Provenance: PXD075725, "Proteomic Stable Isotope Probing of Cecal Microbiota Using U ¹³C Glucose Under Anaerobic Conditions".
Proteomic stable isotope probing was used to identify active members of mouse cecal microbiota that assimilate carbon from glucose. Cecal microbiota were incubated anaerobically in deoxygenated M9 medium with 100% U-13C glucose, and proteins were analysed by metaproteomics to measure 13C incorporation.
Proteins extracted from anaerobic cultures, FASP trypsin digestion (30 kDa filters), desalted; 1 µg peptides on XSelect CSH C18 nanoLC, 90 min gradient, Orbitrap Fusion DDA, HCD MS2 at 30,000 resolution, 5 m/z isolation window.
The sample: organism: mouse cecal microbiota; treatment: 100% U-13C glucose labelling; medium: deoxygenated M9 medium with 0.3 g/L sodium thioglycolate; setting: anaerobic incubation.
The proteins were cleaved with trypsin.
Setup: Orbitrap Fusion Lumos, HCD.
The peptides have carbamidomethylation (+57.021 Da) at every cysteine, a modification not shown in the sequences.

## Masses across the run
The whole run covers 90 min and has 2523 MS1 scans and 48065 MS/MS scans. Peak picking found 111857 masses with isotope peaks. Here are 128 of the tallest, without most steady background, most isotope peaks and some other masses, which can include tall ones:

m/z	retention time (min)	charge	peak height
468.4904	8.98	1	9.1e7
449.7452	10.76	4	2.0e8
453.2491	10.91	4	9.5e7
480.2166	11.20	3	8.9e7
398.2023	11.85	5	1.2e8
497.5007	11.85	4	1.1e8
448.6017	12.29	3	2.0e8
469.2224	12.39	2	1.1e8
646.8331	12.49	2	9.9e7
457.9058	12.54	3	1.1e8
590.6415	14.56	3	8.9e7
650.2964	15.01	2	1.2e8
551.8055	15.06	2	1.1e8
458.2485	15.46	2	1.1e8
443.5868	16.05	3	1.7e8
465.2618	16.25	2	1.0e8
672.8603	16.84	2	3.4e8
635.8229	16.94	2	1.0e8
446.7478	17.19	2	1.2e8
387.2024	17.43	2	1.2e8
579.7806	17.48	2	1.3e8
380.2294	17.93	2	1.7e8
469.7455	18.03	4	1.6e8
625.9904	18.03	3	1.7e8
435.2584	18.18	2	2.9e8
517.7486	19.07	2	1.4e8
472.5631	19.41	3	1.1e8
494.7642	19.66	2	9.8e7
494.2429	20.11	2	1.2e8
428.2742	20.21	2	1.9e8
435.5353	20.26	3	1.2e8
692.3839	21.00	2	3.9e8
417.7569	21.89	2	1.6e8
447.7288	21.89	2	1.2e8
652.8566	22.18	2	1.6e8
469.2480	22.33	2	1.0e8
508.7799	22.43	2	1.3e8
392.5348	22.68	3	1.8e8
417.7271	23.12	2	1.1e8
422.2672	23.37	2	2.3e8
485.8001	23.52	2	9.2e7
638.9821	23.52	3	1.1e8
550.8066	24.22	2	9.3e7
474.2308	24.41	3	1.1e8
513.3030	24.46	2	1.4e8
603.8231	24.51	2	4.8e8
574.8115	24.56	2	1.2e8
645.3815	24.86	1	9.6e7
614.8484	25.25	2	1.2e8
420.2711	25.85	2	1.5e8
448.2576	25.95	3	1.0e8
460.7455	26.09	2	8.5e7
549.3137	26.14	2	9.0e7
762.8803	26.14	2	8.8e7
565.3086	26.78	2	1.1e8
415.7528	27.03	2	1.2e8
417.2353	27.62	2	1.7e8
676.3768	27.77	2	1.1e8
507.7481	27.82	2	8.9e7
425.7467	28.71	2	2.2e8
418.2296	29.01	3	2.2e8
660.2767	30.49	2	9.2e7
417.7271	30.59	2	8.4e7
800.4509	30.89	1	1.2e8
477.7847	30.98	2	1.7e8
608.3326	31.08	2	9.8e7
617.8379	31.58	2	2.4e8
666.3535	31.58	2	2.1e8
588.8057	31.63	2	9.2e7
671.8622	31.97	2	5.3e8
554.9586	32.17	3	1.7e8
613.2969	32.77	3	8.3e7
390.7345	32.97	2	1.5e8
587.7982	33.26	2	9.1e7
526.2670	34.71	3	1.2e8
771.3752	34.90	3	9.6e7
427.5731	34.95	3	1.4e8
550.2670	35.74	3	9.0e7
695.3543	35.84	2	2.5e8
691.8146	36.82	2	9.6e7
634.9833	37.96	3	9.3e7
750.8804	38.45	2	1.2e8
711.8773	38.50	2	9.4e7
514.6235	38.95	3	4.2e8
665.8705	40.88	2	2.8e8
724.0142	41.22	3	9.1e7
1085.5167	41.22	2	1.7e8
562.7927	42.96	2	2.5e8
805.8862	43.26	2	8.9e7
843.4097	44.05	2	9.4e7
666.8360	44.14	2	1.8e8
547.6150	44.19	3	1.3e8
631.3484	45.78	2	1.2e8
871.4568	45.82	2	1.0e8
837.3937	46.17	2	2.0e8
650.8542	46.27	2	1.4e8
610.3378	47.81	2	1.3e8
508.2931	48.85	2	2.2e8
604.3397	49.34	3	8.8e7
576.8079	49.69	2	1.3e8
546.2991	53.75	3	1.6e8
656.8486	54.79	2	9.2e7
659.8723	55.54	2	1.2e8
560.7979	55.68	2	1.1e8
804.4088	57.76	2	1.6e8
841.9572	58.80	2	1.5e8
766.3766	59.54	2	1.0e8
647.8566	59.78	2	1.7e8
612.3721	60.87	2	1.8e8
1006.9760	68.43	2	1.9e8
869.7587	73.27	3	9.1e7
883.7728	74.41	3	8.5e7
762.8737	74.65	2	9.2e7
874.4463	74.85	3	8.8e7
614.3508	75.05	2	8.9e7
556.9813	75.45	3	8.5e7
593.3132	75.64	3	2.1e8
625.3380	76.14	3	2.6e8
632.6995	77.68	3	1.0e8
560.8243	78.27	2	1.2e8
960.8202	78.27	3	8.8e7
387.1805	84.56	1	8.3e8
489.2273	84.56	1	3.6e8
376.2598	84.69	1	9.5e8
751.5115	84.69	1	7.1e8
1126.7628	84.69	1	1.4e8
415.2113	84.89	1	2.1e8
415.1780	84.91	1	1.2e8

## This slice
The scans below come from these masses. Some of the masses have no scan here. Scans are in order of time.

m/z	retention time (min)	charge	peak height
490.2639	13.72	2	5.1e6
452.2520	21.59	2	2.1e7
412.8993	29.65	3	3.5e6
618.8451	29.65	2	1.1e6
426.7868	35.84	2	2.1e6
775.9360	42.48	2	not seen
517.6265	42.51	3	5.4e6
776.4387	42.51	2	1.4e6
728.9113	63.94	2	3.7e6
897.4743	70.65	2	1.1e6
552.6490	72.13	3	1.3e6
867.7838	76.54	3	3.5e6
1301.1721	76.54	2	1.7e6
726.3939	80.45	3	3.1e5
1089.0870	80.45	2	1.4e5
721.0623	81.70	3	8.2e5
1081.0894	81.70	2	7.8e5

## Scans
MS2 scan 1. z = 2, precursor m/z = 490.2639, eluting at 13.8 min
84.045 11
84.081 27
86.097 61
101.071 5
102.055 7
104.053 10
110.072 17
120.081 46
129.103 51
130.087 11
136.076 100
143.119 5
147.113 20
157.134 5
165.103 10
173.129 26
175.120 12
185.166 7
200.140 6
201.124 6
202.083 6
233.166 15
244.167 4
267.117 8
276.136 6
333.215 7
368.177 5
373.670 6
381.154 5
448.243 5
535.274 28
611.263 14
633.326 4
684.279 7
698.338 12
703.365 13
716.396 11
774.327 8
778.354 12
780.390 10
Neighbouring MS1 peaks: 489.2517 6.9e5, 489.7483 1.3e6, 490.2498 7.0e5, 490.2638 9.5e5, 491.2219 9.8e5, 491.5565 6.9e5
Possible peptides: {"AKFDELTR": "very low, 30%", "something unlisted": "moderate, 70%"}
Ions assigned:
m/z 84.045: imm(E-H2O)
m/z 84.081: imm(K-NH3)
m/z 86.097: imm(L/I)
m/z 102.055: imm(E)
m/z 120.081: imm(F)
m/z 175.120: y1
m/z 200.140: b2
m/z 633.326: y5
m/z 780.390: y6
Looks chimeric with: MVHGGEYYSDSVK, 3+, precursor 491.22. Ions: y1 147.113, y3 333.215, b3 368.177, y4 448.243, y5 535.274, b6 611.263, y6 698.338, b7 774.327

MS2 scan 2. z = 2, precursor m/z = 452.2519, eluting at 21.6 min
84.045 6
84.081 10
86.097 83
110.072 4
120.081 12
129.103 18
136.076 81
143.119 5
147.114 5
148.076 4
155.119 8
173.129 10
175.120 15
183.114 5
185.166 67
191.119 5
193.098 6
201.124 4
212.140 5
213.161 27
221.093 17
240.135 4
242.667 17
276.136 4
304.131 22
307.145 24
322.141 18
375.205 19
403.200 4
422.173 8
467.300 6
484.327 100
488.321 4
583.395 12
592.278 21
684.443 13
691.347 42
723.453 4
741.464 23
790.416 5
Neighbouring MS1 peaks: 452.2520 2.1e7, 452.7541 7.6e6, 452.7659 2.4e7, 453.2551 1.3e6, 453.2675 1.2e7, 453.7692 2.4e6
Possible peptides: {"IVVGLDCK": "very high, 99%"}
Ions assigned:
m/z 84.081: imm(K-NH3)
m/z 86.097: imm(L/I)
m/z 129.103: y1-H2O
m/z 147.114: y1
m/z 185.166: a2
m/z 213.161: b2
m/z 307.145: y2
m/z 422.173: y3
m/z 592.278: y5
m/z 691.347: y6
m/z 790.416: y7

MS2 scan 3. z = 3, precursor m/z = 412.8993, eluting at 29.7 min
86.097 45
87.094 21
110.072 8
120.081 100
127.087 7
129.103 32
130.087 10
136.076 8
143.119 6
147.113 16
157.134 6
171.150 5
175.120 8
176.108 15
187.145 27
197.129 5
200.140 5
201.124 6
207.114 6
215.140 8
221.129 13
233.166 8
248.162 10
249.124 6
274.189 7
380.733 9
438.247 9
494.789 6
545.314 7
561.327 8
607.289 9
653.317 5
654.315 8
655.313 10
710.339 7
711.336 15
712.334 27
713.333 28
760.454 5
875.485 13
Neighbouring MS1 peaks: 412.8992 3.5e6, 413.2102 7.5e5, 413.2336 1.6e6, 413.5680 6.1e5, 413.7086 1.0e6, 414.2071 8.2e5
Possible peptides: {"FTIDAKDVVTK": "very high, 99%"}
Ions assigned:
m/z 86.097: imm(L/I)
m/z 120.081: imm(F)
m/z 129.103: y1-H2O
m/z 130.087: y1-NH3
m/z 147.113: y1
m/z 200.140: int(AK)
m/z 201.124: int(VT)
m/z 215.140: y4-NH3(2+)
m/z 221.129: a2
m/z 248.162: y2
m/z 249.124: b2
m/z 380.733: y7(2+)
m/z 438.247: y8(2+)
m/z 494.789: y9(2+)
m/z 545.314: y10(2+)
m/z 561.327: y5
m/z 760.454: y7
m/z 875.485: y8

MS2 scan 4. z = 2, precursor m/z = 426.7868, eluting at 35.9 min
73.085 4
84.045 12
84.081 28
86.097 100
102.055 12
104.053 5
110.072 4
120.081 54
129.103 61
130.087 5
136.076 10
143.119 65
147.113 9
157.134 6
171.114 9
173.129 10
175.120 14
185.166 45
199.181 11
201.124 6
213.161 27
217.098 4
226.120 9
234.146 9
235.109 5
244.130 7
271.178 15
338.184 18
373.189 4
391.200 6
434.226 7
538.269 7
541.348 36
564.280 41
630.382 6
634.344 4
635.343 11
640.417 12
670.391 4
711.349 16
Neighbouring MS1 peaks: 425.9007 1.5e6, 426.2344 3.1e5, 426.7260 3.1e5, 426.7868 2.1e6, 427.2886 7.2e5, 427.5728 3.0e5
Possible peptides: {"VIVPLVGR": "very low, 35%", "something unlisted": "moderate, 65%"}
Ions assigned:
m/z 86.097: imm(L/I)
m/z 175.120: y1
m/z 185.166: a2
m/z 213.161: b2
m/z 271.178: y5(2+)
m/z 541.348: y5
m/z 640.417: y6

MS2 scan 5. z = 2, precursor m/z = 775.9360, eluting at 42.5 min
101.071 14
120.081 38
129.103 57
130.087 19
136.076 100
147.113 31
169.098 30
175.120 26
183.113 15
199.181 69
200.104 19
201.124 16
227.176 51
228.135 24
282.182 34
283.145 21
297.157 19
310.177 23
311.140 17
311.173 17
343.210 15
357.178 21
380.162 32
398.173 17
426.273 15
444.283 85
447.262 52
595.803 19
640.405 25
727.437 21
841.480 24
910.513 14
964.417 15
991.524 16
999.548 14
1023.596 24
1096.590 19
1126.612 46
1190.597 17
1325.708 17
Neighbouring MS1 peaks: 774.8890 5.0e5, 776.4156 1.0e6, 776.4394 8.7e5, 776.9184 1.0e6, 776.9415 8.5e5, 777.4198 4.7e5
Possible peptides: {"AGSVNVLELHGSVLR": "low, 60%", "something unlisted": "low, 40%"}
Ions assigned:
m/z 101.071: a2
m/z 175.120: y1
m/z 297.157: b4-H2O
m/z 910.513: y8
m/z 1023.596: y9

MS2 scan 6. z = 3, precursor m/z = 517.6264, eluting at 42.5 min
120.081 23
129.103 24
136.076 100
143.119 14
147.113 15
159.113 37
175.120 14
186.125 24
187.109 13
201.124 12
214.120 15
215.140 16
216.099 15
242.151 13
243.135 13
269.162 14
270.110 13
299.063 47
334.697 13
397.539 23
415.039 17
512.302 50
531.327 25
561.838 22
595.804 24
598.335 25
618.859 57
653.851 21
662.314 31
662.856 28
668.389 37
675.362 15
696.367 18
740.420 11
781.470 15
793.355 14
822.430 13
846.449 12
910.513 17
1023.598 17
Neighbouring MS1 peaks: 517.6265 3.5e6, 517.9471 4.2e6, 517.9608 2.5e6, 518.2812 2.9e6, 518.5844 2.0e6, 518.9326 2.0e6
Possible peptides: {"AGSVNVLELHGSVLR": "very high, 99%"}
Ions assigned:
m/z 175.120: y1
m/z 216.099: b3
m/z 334.697: y6(2+)
m/z 512.302: y9(2+)
m/z 531.327: y5
m/z 561.838: y10(2+)
m/z 618.859: y11(2+)
m/z 668.389: y6
m/z 740.420: y14(2+)
m/z 781.470: y7
m/z 910.513: y8
m/z 1023.598: y9

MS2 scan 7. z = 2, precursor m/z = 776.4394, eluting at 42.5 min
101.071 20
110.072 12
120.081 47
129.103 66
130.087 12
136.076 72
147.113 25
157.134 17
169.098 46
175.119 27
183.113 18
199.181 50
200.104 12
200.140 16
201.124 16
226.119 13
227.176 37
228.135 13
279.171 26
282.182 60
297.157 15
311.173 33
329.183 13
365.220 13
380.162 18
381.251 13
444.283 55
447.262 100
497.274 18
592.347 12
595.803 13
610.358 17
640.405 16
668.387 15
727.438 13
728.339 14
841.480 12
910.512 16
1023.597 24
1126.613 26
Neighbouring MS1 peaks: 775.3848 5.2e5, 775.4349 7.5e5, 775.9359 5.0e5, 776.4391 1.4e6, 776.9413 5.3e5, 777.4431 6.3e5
Possible peptides: {"AGSVNVLELHGSVLR as its M+1 isotope": "low, 60%", "something unlisted": "low, 40%"}
Ions assigned:
m/z 101.071: a2
m/z 110.072: imm(H)
m/z 175.119: y1
m/z 297.157: b4-H2O
m/z 668.387: y6
m/z 910.512: y8
m/z 1023.597: y9

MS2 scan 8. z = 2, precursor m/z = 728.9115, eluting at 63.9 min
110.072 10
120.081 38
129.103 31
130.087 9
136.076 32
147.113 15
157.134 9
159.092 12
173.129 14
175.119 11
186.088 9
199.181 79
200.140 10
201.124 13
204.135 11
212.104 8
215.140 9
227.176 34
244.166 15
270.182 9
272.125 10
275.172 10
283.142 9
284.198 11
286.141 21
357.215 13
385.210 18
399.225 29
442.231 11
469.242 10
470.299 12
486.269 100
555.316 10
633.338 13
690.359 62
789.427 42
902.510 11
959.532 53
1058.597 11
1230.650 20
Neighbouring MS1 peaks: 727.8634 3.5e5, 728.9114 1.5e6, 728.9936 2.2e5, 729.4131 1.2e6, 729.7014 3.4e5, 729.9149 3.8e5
Possible peptides: {"LLGDVGLVGFPNAGK": "very high, 98%"}
Ions assigned:
m/z 120.081: imm(F)
m/z 129.103: y1-H2O
m/z 130.087: y1-NH3
m/z 147.113: y1
m/z 186.088: int(NA)
m/z 199.181: a2
m/z 204.135: y2
m/z 212.104: int(PN)
m/z 227.176: b2
m/z 270.182: int(VGL)
m/z 272.125: int(GDV)
m/z 275.172: y3
m/z 283.142: int(PNA)
m/z 284.198: b3
m/z 286.141: int(LGD)
m/z 385.210: int(LGDV)
m/z 399.225: b4
m/z 469.242: y5-NH3
m/z 486.269: y5
m/z 555.316: b6
m/z 633.338: y6
m/z 690.359: y7
m/z 789.427: y8
m/z 902.510: y9
m/z 959.532: y10
m/z 1058.597: y11
m/z 1230.650: y13

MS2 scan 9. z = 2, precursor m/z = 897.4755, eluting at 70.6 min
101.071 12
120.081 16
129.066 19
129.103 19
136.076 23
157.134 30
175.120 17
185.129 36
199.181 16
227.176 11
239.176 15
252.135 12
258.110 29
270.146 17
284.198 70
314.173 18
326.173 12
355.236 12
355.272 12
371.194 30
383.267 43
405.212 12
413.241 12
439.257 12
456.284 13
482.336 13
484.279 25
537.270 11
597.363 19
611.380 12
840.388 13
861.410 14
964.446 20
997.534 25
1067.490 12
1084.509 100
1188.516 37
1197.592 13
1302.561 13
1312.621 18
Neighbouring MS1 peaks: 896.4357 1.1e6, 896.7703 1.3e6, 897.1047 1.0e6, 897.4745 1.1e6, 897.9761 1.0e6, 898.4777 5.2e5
Possible peptides: {"ALVVVDLPFGSYQGNSK": "very high, 99%"}
Ions assigned:
m/z 101.071: imm(Q)
m/z 120.081: imm(F)
m/z 129.103: y1-H2O
m/z 136.076: imm(Y)
m/z 157.134: a2
m/z 185.129: b2
m/z 284.198: b3
m/z 314.173: int(VVD)
m/z 326.173: int(DLP)
m/z 355.272: a4
m/z 383.267: b4
m/z 405.212: y4
m/z 413.241: int(VVVD)
m/z 482.336: b5
m/z 597.363: b6
m/z 840.388: y8
m/z 1067.490: y10-NH3
m/z 1084.509: y10
m/z 1197.592: y11
m/z 1312.621: y12
Looks chimeric with: GAELLIYPTAIGWNPDDAQDEKDR, 3+, precursor 896.44. Ions: b2 129.066, y1 175.120, b3 258.110, b4 371.194, b5 484.279, y7 861.410, y10 1188.516, y11 1302.561

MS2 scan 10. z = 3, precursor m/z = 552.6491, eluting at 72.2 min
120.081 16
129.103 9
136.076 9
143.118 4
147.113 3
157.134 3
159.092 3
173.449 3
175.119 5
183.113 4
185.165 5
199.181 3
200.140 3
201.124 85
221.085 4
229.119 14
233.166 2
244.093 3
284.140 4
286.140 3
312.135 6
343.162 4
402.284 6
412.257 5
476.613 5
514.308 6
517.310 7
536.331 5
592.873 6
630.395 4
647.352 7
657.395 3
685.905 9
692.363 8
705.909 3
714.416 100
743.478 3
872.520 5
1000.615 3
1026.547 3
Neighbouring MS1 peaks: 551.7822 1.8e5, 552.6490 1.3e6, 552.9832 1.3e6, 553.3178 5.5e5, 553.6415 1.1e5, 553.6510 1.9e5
Possible peptides: {"DLGGELAKELLDKVR": "very high, 99%"}
Ions assigned:
m/z 175.119: y1
m/z 200.140: int(AK)
m/z 201.124: a2
m/z 229.119: b2
m/z 244.093: int(GGE)
m/z 286.140: b3
m/z 343.162: b4
m/z 402.284: y3
m/z 476.613: y13(3+)
m/z 514.308: y14(3+)
m/z 517.310: y4
m/z 536.331: y9(2+)
m/z 592.873: y10(2+)
m/z 630.395: y5
m/z 657.395: y11(2+)
m/z 685.905: y12(2+)
m/z 705.909: y13-NH3(2+)
m/z 714.416: y13(2+)
m/z 743.478: y6
m/z 872.520: y7
m/z 1000.615: y8
m/z 1026.547: b10

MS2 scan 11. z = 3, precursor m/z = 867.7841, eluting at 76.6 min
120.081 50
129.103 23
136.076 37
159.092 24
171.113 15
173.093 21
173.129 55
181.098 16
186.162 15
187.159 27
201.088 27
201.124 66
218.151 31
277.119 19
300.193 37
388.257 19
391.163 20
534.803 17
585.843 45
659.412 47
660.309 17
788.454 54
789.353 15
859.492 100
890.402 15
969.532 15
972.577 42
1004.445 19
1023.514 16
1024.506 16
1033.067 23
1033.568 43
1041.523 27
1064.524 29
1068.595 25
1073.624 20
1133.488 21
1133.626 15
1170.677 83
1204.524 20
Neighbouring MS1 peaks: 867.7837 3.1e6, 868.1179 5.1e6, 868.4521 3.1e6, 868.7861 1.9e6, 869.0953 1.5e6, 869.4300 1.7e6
Possible peptides: {"TVVWNGPMGVFENPTLAEGTIAVAK": "high, 90%"}
Ions assigned:
m/z 120.081: imm(F)
m/z 129.103: y1-H2O
m/z 159.092: imm(W)
m/z 171.113: int(AV)
m/z 173.093: int(AE-CO)
m/z 173.129: a2
m/z 201.088: int(AE)
m/z 201.124: b2
m/z 218.151: y2
m/z 277.119: int(FE)
m/z 300.193: b3
m/z 388.257: y4
m/z 391.163: int(FEN)
m/z 585.843: y12(2+)
m/z 659.412: y7
m/z 788.454: y8
m/z 859.492: y9
m/z 972.577: y10
m/z 1023.514: b10-H2O
m/z 1024.506: b10-NH3
m/z 1041.523: b10
m/z 1073.624: y11
m/z 1170.677: y12

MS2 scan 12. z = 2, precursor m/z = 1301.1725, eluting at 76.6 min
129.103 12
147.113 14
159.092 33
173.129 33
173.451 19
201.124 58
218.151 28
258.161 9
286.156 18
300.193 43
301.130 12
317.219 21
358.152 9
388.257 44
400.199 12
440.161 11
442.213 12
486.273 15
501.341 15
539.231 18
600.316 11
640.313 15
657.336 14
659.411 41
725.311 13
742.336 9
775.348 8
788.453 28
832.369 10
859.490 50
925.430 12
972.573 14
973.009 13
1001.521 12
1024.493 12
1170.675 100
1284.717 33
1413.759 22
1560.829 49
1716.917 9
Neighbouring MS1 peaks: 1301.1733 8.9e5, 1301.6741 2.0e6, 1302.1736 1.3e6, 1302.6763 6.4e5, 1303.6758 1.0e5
Same neutral mass as scan 11, at another charge and at about the same time. The peaks in common include scan 11's b3, y2, y4, y7, y8, y9, y10 and y12.
Possible peptides: {"TVVWNGPMGVFENPTLAEGTIAVAK": "very high, 99%"}
Ions assigned:
m/z 129.103: y1-H2O
m/z 147.113: y1
m/z 159.092: imm(W)
m/z 173.129: a2
m/z 201.124: b2
m/z 218.151: y2
m/z 258.161: int(VW-CO)
m/z 286.156: int(VW)
m/z 300.193: b3
m/z 301.130: int(WN)
m/z 317.219: y3
m/z 358.152: int(WNG)
m/z 388.257: y4
m/z 400.199: int(VWN)
m/z 486.273: b4
m/z 501.341: y5
m/z 600.316: b5
m/z 640.313: b6-NH3
m/z 657.336: b6
m/z 659.411: y7
m/z 788.453: y8
m/z 859.490: y9
m/z 925.430: b9-NH3
m/z 972.573: y10
m/z 973.009: y19(2+)
m/z 1001.521: y20(2+)
m/z 1024.493: b10-NH3
m/z 1170.675: y12
m/z 1284.717: y13
m/z 1413.759: y14
m/z 1560.829: y15
m/z 1716.917: y17

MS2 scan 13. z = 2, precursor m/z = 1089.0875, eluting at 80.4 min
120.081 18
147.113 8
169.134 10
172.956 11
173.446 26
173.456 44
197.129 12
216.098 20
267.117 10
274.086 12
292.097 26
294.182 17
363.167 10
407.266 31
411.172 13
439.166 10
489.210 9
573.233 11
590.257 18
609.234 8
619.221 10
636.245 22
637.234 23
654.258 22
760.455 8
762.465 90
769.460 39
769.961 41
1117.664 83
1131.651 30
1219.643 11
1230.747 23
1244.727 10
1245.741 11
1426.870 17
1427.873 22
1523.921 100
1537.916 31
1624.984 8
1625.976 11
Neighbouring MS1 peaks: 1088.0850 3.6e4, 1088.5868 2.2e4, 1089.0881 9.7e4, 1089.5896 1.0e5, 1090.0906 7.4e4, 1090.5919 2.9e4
Possible peptides: {"GSM(ox)FNTPPVLPIFSALQTLK": "high, 90%"}
Ions assigned:
m/z 120.081: imm(F)
m/z 147.113: y1
m/z 169.134: int(PV-CO)
m/z 197.129: int(PV)
m/z 216.098: int(NT)
m/z 274.086: b3-H2O
m/z 292.097: b3
m/z 294.182: int(PPV)
m/z 363.167: int(FNT)
m/z 407.266: int(PPVL)
m/z 411.172: a4
m/z 439.166: b4
m/z 489.210: b5-CH4SO
m/z 590.257: b6-CH4SO
m/z 636.245: b6-H2O
m/z 637.234: b6-NH3
m/z 654.258: b6
m/z 760.455: y7
m/z 762.465: y14(2+)
m/z 1117.664: y10
m/z 1230.747: y11
m/z 1426.870: y13
m/z 1427.873: y13 13C
m/z 1523.921: y14
m/z 1624.984: y15
m/z 1625.976: y15 13C

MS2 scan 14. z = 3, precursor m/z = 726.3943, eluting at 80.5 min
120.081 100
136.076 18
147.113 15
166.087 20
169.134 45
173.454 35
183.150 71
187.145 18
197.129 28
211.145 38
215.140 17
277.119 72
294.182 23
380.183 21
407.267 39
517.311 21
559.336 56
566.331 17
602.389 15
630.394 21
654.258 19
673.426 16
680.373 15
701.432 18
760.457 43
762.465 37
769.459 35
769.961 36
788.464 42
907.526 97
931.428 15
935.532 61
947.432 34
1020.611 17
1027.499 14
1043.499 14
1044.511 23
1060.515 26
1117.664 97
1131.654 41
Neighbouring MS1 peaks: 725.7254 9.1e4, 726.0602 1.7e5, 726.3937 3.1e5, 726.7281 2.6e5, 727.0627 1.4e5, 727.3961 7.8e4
The same neutral mass as scan 13, at another charge and at about the same time. The peaks in common include scan 13's b6, y1, y7, y10 and y14(2+).
Possible peptides: {"GSM(ox)FNTPPVLPIFSALQTLK": "high, 90%"}
Ions assigned:
m/z 120.081: imm(F)
m/z 147.113: y1
m/z 169.134: int(PV-CO)
m/z 183.150: int(LP-CO)
m/z 187.145: int(TL-CO)
m/z 197.129: int(PV)
m/z 211.145: int(LP)
m/z 215.140: int(TL)
m/z 294.182: int(PPV)
m/z 407.267: int(PPVL)
m/z 559.336: y10(2+)
m/z 602.389: y5
m/z 654.258: b6
m/z 673.426: y6
m/z 760.457: y7
m/z 762.465: y14(2+)
m/z 907.526: y8
m/z 947.432: b9
m/z 1020.611: y9
m/z 1043.499: b10-NH3
m/z 1060.515: b10
m/z 1117.664: y10

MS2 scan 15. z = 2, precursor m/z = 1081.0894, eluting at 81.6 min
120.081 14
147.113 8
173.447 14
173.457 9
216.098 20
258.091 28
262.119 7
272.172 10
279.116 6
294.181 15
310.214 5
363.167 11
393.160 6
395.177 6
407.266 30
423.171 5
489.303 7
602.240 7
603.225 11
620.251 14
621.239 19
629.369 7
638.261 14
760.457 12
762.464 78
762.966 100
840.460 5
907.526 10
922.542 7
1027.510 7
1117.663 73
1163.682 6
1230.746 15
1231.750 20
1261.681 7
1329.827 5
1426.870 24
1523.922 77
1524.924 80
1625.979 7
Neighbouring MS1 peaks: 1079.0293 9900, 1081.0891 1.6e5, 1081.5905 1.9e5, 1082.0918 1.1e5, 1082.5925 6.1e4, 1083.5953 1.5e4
Compared with scan 13, this peptide measures about 16.00 Da lighter. Shared peaks include that scan's y1, y7, y10, y11, y13, y14 and y14(2+). Moved by the same mass: scan 13's b4 to 423.171, b6 to 638.261.
Possible peptides: {"GSMFNTPPVLPIFSALQTLK": "very high, 99%"}
Ions assigned:
m/z 120.081: imm(F)
m/z 147.113: y1
m/z 216.098: int(NT)
m/z 258.091: b3-H2O
m/z 262.119: int(FN)
m/z 279.116: int(MF)
m/z 294.181: int(PPV)
m/z 310.214: int(PVL)
m/z 363.167: int(FNT)
m/z 393.160: int(MFN)
m/z 395.177: a4
m/z 407.266: int(PPVL)
m/z 423.171: b4
m/z 489.303: y4
m/z 620.251: b6-H2O
m/z 621.239: b6-NH3
m/z 629.369: int(PIFSAL)
m/z 638.261: b6
m/z 760.457: y7
m/z 762.464: y14(2+)
m/z 762.966: y14(2+) 13C
m/z 907.526: y8
m/z 1117.663: y10
m/z 1230.746: y11
m/z 1231.750: y11 13C
m/z 1329.827: y12
m/z 1426.870: y13
m/z 1523.922: y14
m/z 1524.924: y14 13C

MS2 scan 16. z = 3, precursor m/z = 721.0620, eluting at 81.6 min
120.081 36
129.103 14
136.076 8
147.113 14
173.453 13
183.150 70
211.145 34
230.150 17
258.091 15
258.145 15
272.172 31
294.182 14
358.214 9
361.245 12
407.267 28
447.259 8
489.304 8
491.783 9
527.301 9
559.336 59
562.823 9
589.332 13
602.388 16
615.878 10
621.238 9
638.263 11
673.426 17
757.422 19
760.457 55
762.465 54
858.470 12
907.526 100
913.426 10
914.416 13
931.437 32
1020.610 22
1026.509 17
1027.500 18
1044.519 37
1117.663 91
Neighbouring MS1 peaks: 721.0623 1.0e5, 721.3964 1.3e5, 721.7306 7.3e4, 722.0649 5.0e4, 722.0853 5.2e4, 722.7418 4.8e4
The same neutral mass as scan 15, at another charge and at about the same time. Recurring here: scan 15's b6, y1, y4, y7, y8, y10 and y14(2+).
Possible peptides: {"GSMFNTPPVLPIFSALQTLK": "very high, 99%"}
Ions assigned:
m/z 120.081: imm(F)
m/z 129.103: y1-H2O
m/z 147.113: y1
m/z 183.150: int(LP-CO)
m/z 211.145: int(LP)
m/z 258.091: b3-H2O
m/z 294.182: int(PPV)
m/z 358.214: int(PIF)
m/z 361.245: y3
m/z 407.267: int(PPVL)
m/z 489.304: y4
m/z 559.336: y10(2+)
m/z 602.388: y5
m/z 615.878: y11(2+)
m/z 621.238: b6-NH3
m/z 638.263: b6
m/z 673.426: y6
m/z 760.457: y7
m/z 762.465: y14(2+)
m/z 907.526: y8
m/z 913.426: b9-H2O
m/z 914.416: b9-NH3
m/z 931.437: b9
m/z 1020.610: y9
m/z 1026.509: b10-H2O
m/z 1027.500: b10-NH3
m/z 1044.519: b10
m/z 1117.663: y10

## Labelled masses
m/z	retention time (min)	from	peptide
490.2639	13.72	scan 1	AKFDELTR (only a guess)
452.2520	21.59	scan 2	IVVGLDCK
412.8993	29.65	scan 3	FTIDAKDVVTK
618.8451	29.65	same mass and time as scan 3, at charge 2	FTIDAKDVVTK
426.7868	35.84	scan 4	VIVPLVGR (only a guess)
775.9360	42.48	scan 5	AGSVNVLELHGSVLR (uncertain)
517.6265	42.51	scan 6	AGSVNVLELHGSVLR
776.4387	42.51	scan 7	AGSVNVLELHGSVLR as its M+1 isotope (uncertain)
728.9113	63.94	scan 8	LLGDVGLVGFPNAGK
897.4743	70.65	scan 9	ALVVVDLPFGSYQGNSK
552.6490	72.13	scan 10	DLGGELAKELLDKVR
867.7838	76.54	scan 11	TVVWNGPMGVFENPTLAEGTIAVAK
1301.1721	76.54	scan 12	TVVWNGPMGVFENPTLAEGTIAVAK
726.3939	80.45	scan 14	GSM(ox)FNTPPVLPIFSALQTLK
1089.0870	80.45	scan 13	GSM(ox)FNTPPVLPIFSALQTLK
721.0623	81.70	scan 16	GSMFNTPPVLPIFSALQTLK
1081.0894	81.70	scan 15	GSMFNTPPVLPIFSALQTLK